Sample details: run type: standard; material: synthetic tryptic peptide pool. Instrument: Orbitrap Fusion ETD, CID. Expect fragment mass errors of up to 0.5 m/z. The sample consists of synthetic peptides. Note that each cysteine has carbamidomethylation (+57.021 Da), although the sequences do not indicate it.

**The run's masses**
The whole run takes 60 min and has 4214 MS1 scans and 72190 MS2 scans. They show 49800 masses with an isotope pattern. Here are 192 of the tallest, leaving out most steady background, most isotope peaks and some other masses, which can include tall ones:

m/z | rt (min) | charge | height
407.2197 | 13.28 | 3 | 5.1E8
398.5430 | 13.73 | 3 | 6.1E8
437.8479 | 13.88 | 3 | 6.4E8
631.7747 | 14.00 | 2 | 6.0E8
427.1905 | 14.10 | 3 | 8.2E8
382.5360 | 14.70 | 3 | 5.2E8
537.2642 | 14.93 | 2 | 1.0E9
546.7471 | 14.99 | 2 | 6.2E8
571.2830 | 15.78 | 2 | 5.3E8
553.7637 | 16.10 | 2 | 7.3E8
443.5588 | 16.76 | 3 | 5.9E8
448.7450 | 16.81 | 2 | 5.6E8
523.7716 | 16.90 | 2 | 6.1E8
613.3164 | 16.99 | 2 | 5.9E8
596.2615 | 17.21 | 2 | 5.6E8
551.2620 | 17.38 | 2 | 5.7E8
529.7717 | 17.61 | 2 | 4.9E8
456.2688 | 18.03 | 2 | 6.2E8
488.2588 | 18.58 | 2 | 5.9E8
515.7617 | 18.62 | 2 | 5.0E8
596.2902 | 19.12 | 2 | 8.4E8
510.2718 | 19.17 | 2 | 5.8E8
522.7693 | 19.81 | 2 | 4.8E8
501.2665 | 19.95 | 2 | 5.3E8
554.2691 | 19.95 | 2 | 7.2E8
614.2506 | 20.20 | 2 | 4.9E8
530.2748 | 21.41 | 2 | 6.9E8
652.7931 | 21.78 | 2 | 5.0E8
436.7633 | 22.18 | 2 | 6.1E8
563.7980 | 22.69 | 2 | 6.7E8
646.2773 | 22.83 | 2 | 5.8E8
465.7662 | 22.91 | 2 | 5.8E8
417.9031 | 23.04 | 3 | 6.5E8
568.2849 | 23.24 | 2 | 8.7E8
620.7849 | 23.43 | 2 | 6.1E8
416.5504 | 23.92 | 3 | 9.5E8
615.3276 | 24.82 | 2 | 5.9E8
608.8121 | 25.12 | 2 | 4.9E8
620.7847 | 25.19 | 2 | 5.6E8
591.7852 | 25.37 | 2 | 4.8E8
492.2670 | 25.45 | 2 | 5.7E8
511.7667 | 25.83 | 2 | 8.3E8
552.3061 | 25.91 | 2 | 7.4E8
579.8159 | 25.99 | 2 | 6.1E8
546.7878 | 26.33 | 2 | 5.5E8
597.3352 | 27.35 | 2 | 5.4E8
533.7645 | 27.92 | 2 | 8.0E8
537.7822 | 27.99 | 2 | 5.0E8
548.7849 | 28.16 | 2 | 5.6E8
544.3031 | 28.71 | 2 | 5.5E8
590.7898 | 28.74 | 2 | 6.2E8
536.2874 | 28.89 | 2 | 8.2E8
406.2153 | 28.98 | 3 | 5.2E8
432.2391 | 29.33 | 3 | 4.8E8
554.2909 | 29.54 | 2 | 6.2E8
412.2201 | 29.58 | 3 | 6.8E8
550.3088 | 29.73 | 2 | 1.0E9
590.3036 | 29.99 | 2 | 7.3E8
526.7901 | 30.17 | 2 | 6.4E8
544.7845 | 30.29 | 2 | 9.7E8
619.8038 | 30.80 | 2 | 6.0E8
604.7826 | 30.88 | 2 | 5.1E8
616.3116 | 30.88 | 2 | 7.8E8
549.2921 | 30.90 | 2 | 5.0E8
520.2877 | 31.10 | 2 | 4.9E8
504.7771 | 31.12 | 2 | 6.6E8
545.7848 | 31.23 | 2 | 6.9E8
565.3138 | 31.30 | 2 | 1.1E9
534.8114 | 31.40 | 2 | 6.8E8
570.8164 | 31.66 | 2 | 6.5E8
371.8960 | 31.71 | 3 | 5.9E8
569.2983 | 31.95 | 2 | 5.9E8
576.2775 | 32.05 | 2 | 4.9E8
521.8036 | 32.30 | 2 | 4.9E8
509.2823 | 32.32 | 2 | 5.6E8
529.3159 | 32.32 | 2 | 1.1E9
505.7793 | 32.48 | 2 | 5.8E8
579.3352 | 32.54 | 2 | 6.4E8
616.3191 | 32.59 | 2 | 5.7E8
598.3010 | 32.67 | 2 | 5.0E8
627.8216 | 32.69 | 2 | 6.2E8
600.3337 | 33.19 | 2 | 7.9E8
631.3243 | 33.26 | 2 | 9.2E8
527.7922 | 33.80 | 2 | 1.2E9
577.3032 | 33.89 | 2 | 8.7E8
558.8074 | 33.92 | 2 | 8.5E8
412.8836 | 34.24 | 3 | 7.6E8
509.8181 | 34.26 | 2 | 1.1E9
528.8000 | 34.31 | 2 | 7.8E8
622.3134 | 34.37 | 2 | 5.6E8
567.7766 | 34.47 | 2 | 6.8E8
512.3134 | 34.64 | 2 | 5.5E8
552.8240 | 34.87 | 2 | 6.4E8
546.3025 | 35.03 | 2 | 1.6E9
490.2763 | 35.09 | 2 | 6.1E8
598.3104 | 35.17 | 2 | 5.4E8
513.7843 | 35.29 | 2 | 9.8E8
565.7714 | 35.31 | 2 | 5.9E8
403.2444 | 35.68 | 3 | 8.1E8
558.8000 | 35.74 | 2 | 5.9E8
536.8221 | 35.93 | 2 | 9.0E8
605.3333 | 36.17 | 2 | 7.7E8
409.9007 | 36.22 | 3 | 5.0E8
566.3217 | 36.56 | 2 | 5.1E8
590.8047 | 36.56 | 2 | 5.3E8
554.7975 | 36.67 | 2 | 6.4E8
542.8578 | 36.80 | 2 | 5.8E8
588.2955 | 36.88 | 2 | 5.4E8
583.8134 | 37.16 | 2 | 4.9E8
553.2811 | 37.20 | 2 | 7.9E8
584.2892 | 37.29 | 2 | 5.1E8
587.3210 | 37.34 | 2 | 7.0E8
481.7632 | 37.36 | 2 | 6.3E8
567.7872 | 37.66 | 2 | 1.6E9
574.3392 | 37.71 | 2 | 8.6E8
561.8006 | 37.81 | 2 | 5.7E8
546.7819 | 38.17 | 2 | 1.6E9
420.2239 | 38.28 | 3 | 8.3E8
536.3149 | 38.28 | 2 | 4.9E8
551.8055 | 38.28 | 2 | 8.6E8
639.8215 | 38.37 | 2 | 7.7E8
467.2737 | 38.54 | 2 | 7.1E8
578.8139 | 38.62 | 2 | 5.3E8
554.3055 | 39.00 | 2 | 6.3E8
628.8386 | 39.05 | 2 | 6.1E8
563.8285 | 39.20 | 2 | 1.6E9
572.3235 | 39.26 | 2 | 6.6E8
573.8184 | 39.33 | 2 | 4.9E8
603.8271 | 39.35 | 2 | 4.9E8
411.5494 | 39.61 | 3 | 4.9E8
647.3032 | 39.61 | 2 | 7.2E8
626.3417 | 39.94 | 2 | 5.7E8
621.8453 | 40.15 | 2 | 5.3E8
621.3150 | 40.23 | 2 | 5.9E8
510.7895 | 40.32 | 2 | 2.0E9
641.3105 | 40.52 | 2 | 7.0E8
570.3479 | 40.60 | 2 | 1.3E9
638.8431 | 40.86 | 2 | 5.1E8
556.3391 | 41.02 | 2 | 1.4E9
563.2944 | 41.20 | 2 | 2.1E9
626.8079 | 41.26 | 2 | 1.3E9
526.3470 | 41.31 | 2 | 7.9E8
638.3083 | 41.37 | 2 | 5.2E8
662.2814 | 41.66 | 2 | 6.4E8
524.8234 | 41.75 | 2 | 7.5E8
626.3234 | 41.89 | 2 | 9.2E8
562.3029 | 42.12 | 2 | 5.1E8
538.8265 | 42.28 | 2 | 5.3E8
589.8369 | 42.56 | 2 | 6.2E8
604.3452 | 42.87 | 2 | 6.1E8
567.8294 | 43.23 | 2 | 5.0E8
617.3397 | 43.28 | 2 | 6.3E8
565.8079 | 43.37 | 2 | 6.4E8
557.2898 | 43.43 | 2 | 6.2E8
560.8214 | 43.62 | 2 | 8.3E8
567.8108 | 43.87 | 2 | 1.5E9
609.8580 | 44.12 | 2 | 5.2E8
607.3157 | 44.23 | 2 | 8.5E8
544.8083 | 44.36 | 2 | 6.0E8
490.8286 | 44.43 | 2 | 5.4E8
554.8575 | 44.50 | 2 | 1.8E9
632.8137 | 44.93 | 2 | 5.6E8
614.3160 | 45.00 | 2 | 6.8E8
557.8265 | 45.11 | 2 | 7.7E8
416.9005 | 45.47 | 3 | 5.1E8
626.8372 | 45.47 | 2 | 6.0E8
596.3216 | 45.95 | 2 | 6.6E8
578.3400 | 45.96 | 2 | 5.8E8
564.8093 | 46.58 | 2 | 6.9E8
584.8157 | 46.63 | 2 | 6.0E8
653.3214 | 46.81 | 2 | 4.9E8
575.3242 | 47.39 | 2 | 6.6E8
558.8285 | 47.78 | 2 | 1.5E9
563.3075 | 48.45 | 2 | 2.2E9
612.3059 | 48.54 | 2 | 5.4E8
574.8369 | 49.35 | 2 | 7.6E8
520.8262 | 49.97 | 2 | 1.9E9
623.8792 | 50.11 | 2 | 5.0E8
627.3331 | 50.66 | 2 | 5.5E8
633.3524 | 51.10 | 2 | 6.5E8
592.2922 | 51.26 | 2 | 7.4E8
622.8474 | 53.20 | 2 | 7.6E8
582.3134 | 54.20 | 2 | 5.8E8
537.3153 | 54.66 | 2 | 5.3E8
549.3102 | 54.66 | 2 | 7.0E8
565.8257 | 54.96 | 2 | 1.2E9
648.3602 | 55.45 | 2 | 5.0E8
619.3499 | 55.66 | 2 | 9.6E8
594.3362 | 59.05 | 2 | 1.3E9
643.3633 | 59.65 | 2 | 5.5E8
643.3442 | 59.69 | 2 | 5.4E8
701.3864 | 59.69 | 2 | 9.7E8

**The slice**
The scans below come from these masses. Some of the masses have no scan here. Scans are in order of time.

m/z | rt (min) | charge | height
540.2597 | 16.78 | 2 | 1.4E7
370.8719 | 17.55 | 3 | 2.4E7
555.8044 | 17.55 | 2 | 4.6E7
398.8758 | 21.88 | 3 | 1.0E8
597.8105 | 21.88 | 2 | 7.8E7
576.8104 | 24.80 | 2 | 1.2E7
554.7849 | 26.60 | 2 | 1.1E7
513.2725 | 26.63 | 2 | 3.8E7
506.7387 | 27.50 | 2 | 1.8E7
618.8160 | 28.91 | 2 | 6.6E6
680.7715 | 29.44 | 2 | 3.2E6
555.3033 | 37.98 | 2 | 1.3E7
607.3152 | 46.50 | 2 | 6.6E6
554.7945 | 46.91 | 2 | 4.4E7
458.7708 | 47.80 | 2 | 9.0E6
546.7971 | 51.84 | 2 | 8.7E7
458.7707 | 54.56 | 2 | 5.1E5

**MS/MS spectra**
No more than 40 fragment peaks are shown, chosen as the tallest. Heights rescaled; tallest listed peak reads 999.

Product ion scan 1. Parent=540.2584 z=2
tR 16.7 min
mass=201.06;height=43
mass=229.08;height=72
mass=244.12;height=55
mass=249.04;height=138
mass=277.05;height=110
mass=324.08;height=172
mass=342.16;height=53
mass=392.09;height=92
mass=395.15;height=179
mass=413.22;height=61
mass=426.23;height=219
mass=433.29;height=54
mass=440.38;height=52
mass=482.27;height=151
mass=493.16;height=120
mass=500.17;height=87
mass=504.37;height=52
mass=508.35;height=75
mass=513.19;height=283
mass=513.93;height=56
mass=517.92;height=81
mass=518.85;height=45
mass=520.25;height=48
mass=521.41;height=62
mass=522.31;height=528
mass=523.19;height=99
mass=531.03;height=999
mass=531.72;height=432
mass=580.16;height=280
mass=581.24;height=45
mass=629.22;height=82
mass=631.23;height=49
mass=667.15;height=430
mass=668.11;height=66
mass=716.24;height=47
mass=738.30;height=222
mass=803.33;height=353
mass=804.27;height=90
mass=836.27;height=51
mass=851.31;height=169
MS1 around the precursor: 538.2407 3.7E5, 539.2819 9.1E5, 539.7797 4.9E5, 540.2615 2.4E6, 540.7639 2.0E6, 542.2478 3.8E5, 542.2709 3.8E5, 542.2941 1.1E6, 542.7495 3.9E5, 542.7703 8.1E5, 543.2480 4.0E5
Peak identities:
392.09 → y3 +CGR
493.16 → y4 +T
580.16 → y5 +S
667.15 → y6 +S
738.30 → y7 +A
851.31 → y8 +L
426.23 → y8++
229.08 → b2 +EV
342.16 → b3 +L
413.22 → b4 +A
500.17 → b5 +S
324.08 → b3-H2O
395.15 → b4-H2O
482.27 → b5-H2O
201.06 → a2
531.03 → precursor-H2O++
581.24 → y5 M+1
668.11 → y6 M+1
Matches:
1. EVLASSTCGR - 90%

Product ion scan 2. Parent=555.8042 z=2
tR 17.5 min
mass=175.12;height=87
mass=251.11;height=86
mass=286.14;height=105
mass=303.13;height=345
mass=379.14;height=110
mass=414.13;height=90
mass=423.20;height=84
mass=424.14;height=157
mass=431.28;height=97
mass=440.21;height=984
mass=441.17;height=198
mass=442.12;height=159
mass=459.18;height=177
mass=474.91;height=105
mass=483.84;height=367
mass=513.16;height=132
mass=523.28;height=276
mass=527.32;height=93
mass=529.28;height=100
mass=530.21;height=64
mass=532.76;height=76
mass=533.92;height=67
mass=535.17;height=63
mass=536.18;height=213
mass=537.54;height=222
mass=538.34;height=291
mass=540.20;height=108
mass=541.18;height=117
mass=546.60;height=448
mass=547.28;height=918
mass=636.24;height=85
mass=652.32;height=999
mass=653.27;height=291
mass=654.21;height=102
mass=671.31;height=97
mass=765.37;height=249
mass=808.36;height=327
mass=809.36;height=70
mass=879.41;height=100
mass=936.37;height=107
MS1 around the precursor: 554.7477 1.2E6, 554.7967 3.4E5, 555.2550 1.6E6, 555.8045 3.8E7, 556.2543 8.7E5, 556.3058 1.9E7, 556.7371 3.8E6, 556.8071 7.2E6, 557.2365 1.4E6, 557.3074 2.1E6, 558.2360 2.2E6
Peak identities:
175.12 → y1 +R
303.13 → y2 +Q
440.21 → y3 +H
652.32 → y5 +VL
765.37 → y6 +L
879.41 → y7 +N
483.84 → y8++ +S
527.32 → y9++ +S
459.18 → b5
671.31 → b7 +VL
808.36 → b8 +H
936.37 → b9 +Q
286.14 → y2-NH3
423.20 → y3-NH3
535.17 → y4-H2O
536.18 → y4-NH3
540.20 → b6-H2O
541.18 → b6-NH3
547.28 → precursor-H2O++
809.36 → b8 M+1
Matches:
1. GSSNLVLHQR - 99%

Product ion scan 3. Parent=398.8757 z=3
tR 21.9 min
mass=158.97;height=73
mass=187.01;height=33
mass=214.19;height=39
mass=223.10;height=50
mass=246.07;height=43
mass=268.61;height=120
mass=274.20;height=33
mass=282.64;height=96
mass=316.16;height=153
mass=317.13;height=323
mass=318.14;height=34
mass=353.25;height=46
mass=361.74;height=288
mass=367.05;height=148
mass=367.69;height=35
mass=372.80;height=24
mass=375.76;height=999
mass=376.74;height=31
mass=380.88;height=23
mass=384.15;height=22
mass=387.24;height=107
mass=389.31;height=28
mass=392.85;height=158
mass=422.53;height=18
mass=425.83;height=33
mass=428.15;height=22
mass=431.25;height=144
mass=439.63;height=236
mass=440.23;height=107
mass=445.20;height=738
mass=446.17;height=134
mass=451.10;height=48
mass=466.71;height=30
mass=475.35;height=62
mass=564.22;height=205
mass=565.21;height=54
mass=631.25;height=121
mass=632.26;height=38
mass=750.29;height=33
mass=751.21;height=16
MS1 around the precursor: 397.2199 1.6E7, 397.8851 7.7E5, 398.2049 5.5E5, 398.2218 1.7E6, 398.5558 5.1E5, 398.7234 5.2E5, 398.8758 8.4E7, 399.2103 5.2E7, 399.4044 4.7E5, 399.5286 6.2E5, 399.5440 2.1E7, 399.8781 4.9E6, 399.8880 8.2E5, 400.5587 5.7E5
Peak identities:
246.07 → y2 +AR
317.13 → y3 +A
445.20 → y4 +Q
223.10 → y4++
631.25 → y5 +W
316.16 → y5++
372.80 → y6++ +L
451.10 → b4
564.22 → b5 +L
282.64 → b5++
750.29 → b6 +W
375.76 → b6++
439.63 → b7++ +Q
475.35 → b8++ +A
428.15 → y4-NH3
392.85 → precursor-H2O+++
446.17 → y4 M+1
565.21 → b5 M+1
632.26 → y5 M+1
751.21 → b6 M+1
Matches:
1. AHQNLWQAAR - 98%

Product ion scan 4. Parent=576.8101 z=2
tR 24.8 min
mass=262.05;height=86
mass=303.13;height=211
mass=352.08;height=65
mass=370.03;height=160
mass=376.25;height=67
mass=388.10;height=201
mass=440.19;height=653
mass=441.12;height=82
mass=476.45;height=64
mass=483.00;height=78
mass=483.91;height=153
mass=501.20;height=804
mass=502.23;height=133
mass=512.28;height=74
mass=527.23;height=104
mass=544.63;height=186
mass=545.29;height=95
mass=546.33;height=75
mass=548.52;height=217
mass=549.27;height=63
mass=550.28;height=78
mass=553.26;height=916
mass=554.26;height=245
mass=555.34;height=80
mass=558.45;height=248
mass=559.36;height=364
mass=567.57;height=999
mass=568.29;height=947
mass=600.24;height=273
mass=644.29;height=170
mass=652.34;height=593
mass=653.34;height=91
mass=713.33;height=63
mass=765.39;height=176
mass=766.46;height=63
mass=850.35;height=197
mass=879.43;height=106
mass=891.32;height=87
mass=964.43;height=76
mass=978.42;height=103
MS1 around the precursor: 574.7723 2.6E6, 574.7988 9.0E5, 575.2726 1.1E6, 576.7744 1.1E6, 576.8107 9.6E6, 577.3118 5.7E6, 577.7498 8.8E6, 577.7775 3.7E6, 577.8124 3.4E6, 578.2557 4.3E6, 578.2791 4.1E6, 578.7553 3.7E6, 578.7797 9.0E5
Against scan 2, this peptide measures about 42.01 Da heavier. Recurring here: scan 2's y2, y3, y5, y6, y7, y8++ and y9++. Moved by the same mass: that scan's b5 to 501.20, b7 to 713.33, b8 to 850.35, b9 to 978.42.
Peak identities:
303.13 → y2 +QR
440.19 → y3 +H
553.26 → y4 +L
652.34 → y5 +V
765.39 → y6 +L
879.43 → y7 +N
483.91 → y8++ +S
527.23 → y9++ +S
388.10 → b4
501.20 → b5 +L
600.24 → b6 +V
713.33 → b7 +L
850.35 → b8 +H
978.42 → b9 +Q
370.03 → b4-H2O
567.57 → precursor-H2O++
441.12 → y3 M+1
502.23 → b5 M+1
554.26 → y4 M+1
653.34 → y5 M+1
766.46 → y6 M+1
Matches:
1. [Acetyl]-GSSNLVLHQR - 85%

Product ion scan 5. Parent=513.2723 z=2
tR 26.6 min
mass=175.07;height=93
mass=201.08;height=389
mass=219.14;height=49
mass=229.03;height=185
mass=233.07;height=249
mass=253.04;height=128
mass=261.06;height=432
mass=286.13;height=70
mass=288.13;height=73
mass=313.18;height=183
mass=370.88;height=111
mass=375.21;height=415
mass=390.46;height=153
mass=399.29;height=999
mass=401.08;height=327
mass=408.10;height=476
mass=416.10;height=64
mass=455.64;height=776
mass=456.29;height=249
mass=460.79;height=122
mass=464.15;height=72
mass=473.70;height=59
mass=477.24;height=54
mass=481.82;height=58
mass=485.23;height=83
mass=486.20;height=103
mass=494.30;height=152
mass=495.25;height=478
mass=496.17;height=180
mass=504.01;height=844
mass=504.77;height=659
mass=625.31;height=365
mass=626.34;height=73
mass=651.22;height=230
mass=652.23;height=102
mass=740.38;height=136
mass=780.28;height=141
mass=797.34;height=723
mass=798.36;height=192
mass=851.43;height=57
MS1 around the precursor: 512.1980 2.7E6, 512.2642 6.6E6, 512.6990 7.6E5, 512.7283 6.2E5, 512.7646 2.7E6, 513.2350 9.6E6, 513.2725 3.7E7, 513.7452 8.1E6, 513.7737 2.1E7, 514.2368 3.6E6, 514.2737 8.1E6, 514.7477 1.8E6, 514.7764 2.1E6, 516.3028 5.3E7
Peak identities:
175.07 → y1 +R
288.13 → y2 +I
375.21 → y3 +S
625.31 → y5 +IH
313.18 → y5++
740.38 → y6 +D
370.88 → y6++
797.34 → y7 +G
399.29 → y7++
455.64 → y8++ +L
229.03 → b2 +DL
286.13 → b3 +G
401.08 → b4 +D
651.22 → b6 +IH
851.43 → b8 +SI
494.30 → y4-H2O
780.28 → y7-NH3
201.08 → a2
486.20 → a5
504.01 → precursor-H2O++
626.34 → y5 M+1
652.23 → b6 M+1
798.36 → y7 M+1
Matches:
1. DLGDIHSIR - 99%

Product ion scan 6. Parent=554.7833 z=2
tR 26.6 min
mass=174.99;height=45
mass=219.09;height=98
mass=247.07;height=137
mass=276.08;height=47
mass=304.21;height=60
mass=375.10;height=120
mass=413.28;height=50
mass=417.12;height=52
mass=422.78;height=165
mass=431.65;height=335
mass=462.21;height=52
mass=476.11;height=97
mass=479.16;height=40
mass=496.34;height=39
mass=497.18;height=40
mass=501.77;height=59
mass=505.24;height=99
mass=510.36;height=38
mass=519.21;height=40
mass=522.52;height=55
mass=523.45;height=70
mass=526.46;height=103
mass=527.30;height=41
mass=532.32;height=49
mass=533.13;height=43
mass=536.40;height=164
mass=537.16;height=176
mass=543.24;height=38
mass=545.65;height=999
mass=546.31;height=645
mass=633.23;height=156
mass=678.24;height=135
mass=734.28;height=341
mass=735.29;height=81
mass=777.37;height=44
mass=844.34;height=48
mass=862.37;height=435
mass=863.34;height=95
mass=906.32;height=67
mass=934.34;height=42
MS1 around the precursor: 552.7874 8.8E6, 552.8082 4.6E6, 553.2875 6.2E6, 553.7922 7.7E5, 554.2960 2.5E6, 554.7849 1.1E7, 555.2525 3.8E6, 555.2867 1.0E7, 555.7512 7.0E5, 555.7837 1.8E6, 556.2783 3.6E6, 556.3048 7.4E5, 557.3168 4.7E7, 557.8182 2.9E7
Peak identities:
174.99 → y1 +R
304.21 → y2 +E
417.12 → y3 +L
633.23 → y5 +SE
734.28 → y6 +T
862.37 → y7 +Q
431.65 → y7++
505.24 → y8++ +F
247.07 → b2 +VF
375.10 → b3 +Q
476.11 → b4 +T
934.34 → b8
844.34 → y7-H2O
422.78 → y7-H2O++
219.09 → a2
777.37 → a7
906.32 → a8
545.65 → precursor-H2O++
735.29 → y6 M+1
863.34 → y7 M+1
Matches:
1. VFQTSELER - 99%

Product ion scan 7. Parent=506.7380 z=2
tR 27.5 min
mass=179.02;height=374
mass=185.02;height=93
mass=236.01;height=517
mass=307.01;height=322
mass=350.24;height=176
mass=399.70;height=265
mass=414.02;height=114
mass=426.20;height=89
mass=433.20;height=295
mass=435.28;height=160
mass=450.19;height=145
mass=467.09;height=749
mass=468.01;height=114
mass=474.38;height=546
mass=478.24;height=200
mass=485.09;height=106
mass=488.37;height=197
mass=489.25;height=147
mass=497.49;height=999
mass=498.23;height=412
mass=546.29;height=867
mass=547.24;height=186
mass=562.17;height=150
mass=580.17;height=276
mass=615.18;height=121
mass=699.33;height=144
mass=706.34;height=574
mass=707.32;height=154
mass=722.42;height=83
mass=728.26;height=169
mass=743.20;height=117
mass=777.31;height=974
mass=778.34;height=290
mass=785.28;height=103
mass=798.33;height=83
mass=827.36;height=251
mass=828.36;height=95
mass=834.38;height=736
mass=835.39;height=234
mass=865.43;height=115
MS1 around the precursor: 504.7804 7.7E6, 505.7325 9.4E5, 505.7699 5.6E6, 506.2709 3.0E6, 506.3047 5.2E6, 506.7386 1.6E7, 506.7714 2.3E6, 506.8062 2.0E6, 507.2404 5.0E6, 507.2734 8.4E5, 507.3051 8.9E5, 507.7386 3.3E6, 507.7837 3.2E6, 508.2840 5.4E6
Peak identities:
179.02 → y1 +C
236.01 → y2 +G
307.01 → y3 +A
467.09 → y4 +C
580.17 → y5 +I
743.20 → y6 +Y
433.20 → b3 +RLY
546.29 → b4 +I
706.34 → b5 +C
777.31 → b6 +A
834.38 → b7 +G
562.17 → y5-H2O
497.49 → precursor-H2O++
468.01 → y4 M+1
547.24 → b4 M+1
707.32 → b5 M+1
778.34 → b6 M+1
835.39 → b7 M+1
Matches:
1. RLYICAGC - 99%

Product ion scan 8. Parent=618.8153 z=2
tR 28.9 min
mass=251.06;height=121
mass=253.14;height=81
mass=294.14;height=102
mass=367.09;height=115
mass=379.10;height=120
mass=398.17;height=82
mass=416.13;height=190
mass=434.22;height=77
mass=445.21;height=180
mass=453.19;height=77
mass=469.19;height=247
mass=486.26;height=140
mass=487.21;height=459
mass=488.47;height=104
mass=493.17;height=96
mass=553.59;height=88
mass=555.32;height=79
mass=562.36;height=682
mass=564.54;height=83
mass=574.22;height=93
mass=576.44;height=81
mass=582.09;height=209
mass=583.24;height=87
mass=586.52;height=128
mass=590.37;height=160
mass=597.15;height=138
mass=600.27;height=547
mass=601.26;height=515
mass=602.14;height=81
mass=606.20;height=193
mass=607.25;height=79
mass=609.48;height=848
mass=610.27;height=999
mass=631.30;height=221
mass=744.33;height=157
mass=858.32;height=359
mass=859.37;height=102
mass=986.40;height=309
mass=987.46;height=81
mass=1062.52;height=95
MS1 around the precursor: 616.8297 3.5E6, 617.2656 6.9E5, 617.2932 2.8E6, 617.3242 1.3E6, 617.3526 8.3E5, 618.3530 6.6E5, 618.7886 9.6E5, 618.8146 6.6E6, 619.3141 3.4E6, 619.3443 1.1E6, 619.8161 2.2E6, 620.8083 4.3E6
Compared with scan 3, the neutral mass is about 42.01 Da heavier. Shared peaks include scan 3's y4 and y5. Shifted by that mass: that scan's b4 to 493.17, b5 to 606.20.
Peak identities:
445.21 → y4
631.30 → y5 +W
744.33 → y6 +L
858.32 → y7 +N
986.40 → y8 +Q
562.36 → y9++ +H
251.06 → b2 +[Acetyl]-AH
379.10 → b3 +Q
493.17 → b4 +N
606.20 → b5 +L
1062.52 → b9
609.48 → precursor-H2O++
607.25 → b5 M+1
859.37 → y7 M+1
987.46 → y8 M+1
Matches:
1. [Acetyl]-AHQNLWQAAR - 80%

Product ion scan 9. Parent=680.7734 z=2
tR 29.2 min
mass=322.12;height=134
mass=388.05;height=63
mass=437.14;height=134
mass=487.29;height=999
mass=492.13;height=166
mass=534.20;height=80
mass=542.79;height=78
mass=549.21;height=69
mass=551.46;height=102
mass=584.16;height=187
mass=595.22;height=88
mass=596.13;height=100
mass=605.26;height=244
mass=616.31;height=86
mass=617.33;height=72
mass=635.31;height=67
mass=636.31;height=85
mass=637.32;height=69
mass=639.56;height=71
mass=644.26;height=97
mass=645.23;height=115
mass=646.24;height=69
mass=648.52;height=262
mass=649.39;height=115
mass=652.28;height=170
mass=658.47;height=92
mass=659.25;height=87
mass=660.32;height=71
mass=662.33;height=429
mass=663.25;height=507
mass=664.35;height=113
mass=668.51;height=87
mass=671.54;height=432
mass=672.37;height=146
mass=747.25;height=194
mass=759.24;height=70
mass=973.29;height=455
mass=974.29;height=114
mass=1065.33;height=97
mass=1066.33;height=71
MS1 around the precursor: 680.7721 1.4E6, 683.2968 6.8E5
Peak identities:
322.12 → y2 +FR
437.14 → y3 +D
584.16 → y4 +M[Oxidation]
747.25 → y5 +Y
973.29 → y7 +PE
487.29 → y7++
616.31 → y9++ +EE
388.05 → b3 +EEE
542.79 → y8-H2O++
596.13 → b5-H2O
759.24 → b6-H2O
671.54 → precursor-H2O++
974.29 → y7 M+1
Matches:
1. EEEPEYM[Oxidation]DFR - 99%

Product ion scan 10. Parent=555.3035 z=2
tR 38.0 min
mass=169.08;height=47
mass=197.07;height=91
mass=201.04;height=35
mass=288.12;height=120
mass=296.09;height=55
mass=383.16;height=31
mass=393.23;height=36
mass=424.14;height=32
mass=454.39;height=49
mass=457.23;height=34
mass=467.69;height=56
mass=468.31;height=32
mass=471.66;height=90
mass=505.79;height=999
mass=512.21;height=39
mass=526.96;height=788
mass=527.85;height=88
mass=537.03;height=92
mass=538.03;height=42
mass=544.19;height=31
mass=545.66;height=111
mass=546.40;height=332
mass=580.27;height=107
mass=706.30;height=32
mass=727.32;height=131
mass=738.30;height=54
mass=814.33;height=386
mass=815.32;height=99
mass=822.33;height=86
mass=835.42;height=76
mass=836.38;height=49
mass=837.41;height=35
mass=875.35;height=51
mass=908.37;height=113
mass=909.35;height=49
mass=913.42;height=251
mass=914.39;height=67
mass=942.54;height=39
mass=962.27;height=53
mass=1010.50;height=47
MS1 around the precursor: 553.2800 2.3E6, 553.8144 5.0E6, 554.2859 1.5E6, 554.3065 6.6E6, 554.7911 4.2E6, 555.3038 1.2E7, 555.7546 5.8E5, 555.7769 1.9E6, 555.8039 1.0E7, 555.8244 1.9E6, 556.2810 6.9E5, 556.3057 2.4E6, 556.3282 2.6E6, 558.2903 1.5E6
Peak identities:
288.12 → y2 +IR
580.27 → y4 +YE
727.32 → y5 +F
814.33 → y6 +S
913.42 → y7 +V
457.23 → y7++
1010.50 → y8 +P
505.79 → y8++
197.07 → b2 +VP
296.09 → b3 +V
383.16 → b4 +S
822.33 → b7 +FYE
512.21 → b5-H2O
169.08 → a2
546.40 → precursor-H2O++
815.32 → y6 M+1
914.39 → y7 M+1
Matches:
1. VPVSFYEIR - 99%

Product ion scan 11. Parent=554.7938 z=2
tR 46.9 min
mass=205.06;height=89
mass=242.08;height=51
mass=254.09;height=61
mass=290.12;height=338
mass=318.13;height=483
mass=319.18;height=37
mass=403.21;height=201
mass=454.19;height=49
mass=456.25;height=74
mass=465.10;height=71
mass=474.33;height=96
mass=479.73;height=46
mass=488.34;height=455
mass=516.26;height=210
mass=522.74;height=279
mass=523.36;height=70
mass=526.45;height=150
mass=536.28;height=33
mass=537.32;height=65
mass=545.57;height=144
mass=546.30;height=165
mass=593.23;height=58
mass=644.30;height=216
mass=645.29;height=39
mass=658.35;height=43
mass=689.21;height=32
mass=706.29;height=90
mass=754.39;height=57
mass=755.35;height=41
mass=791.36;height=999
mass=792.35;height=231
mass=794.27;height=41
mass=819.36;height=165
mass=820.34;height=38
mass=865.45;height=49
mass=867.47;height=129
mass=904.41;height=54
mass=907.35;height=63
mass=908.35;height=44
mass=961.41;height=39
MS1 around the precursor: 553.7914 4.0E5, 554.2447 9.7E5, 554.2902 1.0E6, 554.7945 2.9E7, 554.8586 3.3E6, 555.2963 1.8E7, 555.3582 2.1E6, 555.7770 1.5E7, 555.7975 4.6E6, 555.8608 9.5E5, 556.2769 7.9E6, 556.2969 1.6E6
Peak identities:
403.21 → y3 +LRD
516.26 → y4 +L
644.30 → y5 +Q
791.36 → y6 +F
904.41 → y7 +I
961.41 → y8 +G
205.06 → b2 +M[Oxidation]G
318.13 → b3 +I
465.10 → b4 +F
593.23 → b5 +Q
706.29 → b6 +L
819.36 → b7 +L
488.34 → b8++ +R
689.21 → b6-NH3
290.12 → y2 or a3
545.57 → precursor-H2O++
645.29 → y5 M+1
792.35 → y6 M+1
820.34 → b7 M+1
Matches:
1. M[Oxidation]GIFQLLRD - 99%

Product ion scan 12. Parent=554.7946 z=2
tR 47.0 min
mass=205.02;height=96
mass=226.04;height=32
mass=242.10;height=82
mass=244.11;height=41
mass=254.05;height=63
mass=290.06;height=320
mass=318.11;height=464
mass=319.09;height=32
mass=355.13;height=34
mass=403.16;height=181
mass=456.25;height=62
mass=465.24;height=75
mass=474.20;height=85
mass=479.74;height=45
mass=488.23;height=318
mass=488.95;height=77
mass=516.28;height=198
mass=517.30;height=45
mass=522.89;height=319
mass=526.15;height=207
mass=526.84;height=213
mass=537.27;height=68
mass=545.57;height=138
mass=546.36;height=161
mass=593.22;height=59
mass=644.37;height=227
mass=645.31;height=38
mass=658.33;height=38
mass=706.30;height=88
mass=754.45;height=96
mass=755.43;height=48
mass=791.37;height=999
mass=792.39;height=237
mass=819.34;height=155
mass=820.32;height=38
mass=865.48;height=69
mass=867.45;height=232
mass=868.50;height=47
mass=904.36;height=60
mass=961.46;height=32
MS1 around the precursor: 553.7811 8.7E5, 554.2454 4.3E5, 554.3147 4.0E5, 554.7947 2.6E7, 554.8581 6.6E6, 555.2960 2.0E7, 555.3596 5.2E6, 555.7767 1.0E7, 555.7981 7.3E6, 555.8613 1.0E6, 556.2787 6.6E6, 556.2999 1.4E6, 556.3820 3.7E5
Same precursor as scan 11 and at about the same time. Shared peaks include that scan's b7, b8++, y3, y4, y5, y6, y7 and y8.
Peak identities:
403.16 → y3 +LRD
516.28 → y4 +L
644.37 → y5 +Q
791.37 → y6 +F
904.36 → y7 +I
961.46 → y8 +G
205.02 → b2 +M[Oxidation]G
318.11 → b3 +I
465.24 → b4 +F
593.22 → b5 +Q
706.30 → b6 +L
819.34 → b7 +L
488.23 → b8++ +R
290.06 → y2 or a3
545.57 → precursor-H2O++
517.30 → y4 M+1
645.31 → y5 M+1
792.39 → y6 M+1
820.32 → b7 M+1
Matches:
1. M[Oxidation]GIFQLLRD - 99%

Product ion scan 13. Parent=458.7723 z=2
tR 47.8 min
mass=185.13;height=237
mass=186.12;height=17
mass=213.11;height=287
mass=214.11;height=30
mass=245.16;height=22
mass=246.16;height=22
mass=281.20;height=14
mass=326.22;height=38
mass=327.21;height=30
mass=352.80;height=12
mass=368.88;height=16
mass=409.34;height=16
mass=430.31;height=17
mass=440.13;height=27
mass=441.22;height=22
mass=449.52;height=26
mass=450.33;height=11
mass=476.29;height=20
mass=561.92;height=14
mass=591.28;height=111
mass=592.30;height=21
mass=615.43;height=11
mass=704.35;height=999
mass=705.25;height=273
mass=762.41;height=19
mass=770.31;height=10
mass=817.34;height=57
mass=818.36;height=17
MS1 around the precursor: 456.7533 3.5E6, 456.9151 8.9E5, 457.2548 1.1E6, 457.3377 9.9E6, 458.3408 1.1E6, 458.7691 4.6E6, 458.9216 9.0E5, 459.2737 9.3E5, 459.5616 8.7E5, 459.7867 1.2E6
Peak identities:
476.29 → y4
591.28 → y5 +D
704.35 → y6 +L
817.34 → y7 +L
213.11 → b2 +VL
326.22 → b3 +L
441.22 → b4 +D
185.13 → a2
592.30 → y5 M+1
705.25 → y6 M+1
818.36 → y7 M+1
Matches:
1. VLLDDLTK - 80%

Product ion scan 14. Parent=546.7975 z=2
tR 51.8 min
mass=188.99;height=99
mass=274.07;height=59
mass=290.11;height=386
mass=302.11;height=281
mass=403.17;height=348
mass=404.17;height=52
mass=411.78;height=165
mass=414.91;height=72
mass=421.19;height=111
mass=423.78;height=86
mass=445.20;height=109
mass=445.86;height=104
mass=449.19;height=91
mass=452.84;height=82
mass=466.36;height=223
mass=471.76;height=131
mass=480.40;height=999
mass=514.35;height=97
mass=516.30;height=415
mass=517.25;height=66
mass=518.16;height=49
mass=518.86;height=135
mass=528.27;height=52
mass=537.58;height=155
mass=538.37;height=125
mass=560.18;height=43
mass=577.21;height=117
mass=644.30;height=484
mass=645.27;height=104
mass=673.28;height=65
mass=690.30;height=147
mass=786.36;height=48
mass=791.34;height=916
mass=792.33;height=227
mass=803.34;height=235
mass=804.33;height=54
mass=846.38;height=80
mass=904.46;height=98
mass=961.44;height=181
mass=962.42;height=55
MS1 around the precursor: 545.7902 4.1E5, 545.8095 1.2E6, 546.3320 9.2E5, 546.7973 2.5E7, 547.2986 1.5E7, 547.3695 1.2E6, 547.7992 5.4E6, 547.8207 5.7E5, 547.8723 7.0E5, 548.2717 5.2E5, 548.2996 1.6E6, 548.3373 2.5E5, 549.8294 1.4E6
Relative to scan 11, this peptide measures about 15.99 Da lighter. Recurring here: scan 11's y3, y4, y5, y6, y7 and y8. Moved by the same mass: scan 11's b2 to 188.99, b3 to 302.11, b4 to 449.19, b5 to 577.21, b6 to 690.30.
Peak identities:
290.11 → y2 +RD
403.17 → y3 +L
516.30 → y4 +L
644.30 → y5 +Q
791.34 → y6 +F
904.46 → y7 +I
452.84 → y7++
961.44 → y8 +G
188.99 → b2 +MG
302.11 → b3 +I
449.19 → b4 +F
577.21 → b5 +Q
690.30 → b6 +L
803.34 → b7 +L
480.40 → b8++ +R
560.18 → b5-NH3
673.28 → b6-NH3
786.36 → b7-NH3
274.07 → a3
421.19 → a4
537.58 → precursor-H2O++
404.17 → y3 M+1
517.25 → y4 M+1
645.27 → y5 M+1
792.33 → y6 M+1
804.33 → b7 M+1
962.42 → y8 M+1
Matches:
1. MGIFQLLRD - 99%

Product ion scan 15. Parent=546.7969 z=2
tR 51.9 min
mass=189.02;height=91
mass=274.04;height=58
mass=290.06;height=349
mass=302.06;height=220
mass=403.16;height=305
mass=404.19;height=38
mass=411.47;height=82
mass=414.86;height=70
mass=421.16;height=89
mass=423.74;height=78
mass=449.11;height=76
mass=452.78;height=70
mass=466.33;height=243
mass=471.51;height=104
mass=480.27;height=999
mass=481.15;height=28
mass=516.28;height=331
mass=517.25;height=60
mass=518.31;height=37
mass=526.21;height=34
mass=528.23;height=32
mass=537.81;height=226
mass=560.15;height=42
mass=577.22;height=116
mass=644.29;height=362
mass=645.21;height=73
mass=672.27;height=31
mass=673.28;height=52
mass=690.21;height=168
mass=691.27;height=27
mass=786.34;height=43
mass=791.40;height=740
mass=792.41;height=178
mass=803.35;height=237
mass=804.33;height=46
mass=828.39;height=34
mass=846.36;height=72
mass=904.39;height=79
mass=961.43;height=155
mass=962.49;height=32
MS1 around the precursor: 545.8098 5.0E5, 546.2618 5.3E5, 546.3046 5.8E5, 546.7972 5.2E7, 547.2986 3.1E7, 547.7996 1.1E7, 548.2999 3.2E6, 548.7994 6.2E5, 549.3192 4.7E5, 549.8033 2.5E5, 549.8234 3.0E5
Same precursor as scan 14 and at about the same time. Recurring here: that scan's y2, y3, y4, y5, y6, y7, y7++ and y8.
Peak identities:
290.06 → y2 +RD
403.16 → y3 +L
516.28 → y4 +L
644.29 → y5 +Q
791.40 → y6 +F
904.39 → y7 +I
452.78 → y7++
961.43 → y8 +G
189.02 → b2 +MG
302.06 → b3 +I
449.11 → b4 +F
577.22 → b5 +Q
690.21 → b6 +L
803.35 → b7 +L
480.27 → b8++ +R
560.15 → b5-NH3
672.27 → b6-H2O
673.28 → b6-NH3
786.34 → b7-NH3
274.04 → a3
421.16 → a4
537.81 → precursor-H2O++
404.19 → y3 M+1
517.25 → y4 M+1
645.21 → y5 M+1
691.27 → b6 M+1
792.41 → y6 M+1
804.33 → b7 M+1
962.49 → y8 M+1
Matches:
1. MGIFQLLRD - 99%

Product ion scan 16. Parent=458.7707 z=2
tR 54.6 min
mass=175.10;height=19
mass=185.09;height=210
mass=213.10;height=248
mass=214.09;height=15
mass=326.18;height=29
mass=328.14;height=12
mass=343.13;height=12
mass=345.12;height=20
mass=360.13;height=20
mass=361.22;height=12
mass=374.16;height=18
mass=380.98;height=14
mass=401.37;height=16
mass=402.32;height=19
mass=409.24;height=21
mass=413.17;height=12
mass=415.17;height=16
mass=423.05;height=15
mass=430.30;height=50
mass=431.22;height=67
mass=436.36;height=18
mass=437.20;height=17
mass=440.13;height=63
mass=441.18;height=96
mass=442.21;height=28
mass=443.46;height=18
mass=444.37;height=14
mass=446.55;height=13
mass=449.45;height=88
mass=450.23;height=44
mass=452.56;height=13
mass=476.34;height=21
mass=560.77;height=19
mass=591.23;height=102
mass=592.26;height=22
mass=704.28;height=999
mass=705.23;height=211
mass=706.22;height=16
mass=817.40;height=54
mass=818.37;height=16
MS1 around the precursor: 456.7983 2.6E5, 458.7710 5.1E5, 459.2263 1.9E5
Peak identities:
476.34 → y4
591.23 → y5 +D
704.28 → y6 +L
817.40 → y7 +L
409.24 → y7++
213.10 → b2 +VL
326.18 → b3 +L
441.18 → b4 +D
185.09 → a2
449.45 → precursor-H2O++
442.21 → b4 M+1
592.26 → y5 M+1
705.23 → y6 M+1
818.37 → y7 M+1
Matches:
1. VLLDDLTK - 95%

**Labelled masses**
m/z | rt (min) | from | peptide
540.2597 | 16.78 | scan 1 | EVLASSTCGR
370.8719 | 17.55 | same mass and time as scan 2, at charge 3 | GSSNLVLHQR
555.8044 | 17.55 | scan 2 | GSSNLVLHQR
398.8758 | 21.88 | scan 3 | AHQNLWQAAR
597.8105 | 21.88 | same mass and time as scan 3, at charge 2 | AHQNLWQAAR
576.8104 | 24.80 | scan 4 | [Acetyl]-GSSNLVLHQR
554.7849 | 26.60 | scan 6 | VFQTSELER
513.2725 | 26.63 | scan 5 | DLGDIHSIR
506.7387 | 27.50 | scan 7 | RLYICAGC
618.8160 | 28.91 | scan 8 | [Acetyl]-AHQNLWQAAR (uncertain)
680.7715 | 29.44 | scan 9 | EEEPEYM[Oxidation]DFR
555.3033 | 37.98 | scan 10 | VPVSFYEIR
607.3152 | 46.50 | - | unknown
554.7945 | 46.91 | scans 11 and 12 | M[Oxidation]GIFQLLRD
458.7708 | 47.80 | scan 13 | VLLDDLTK (uncertain)
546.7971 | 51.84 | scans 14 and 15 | MGIFQLLRD
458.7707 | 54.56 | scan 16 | VLLDDLTK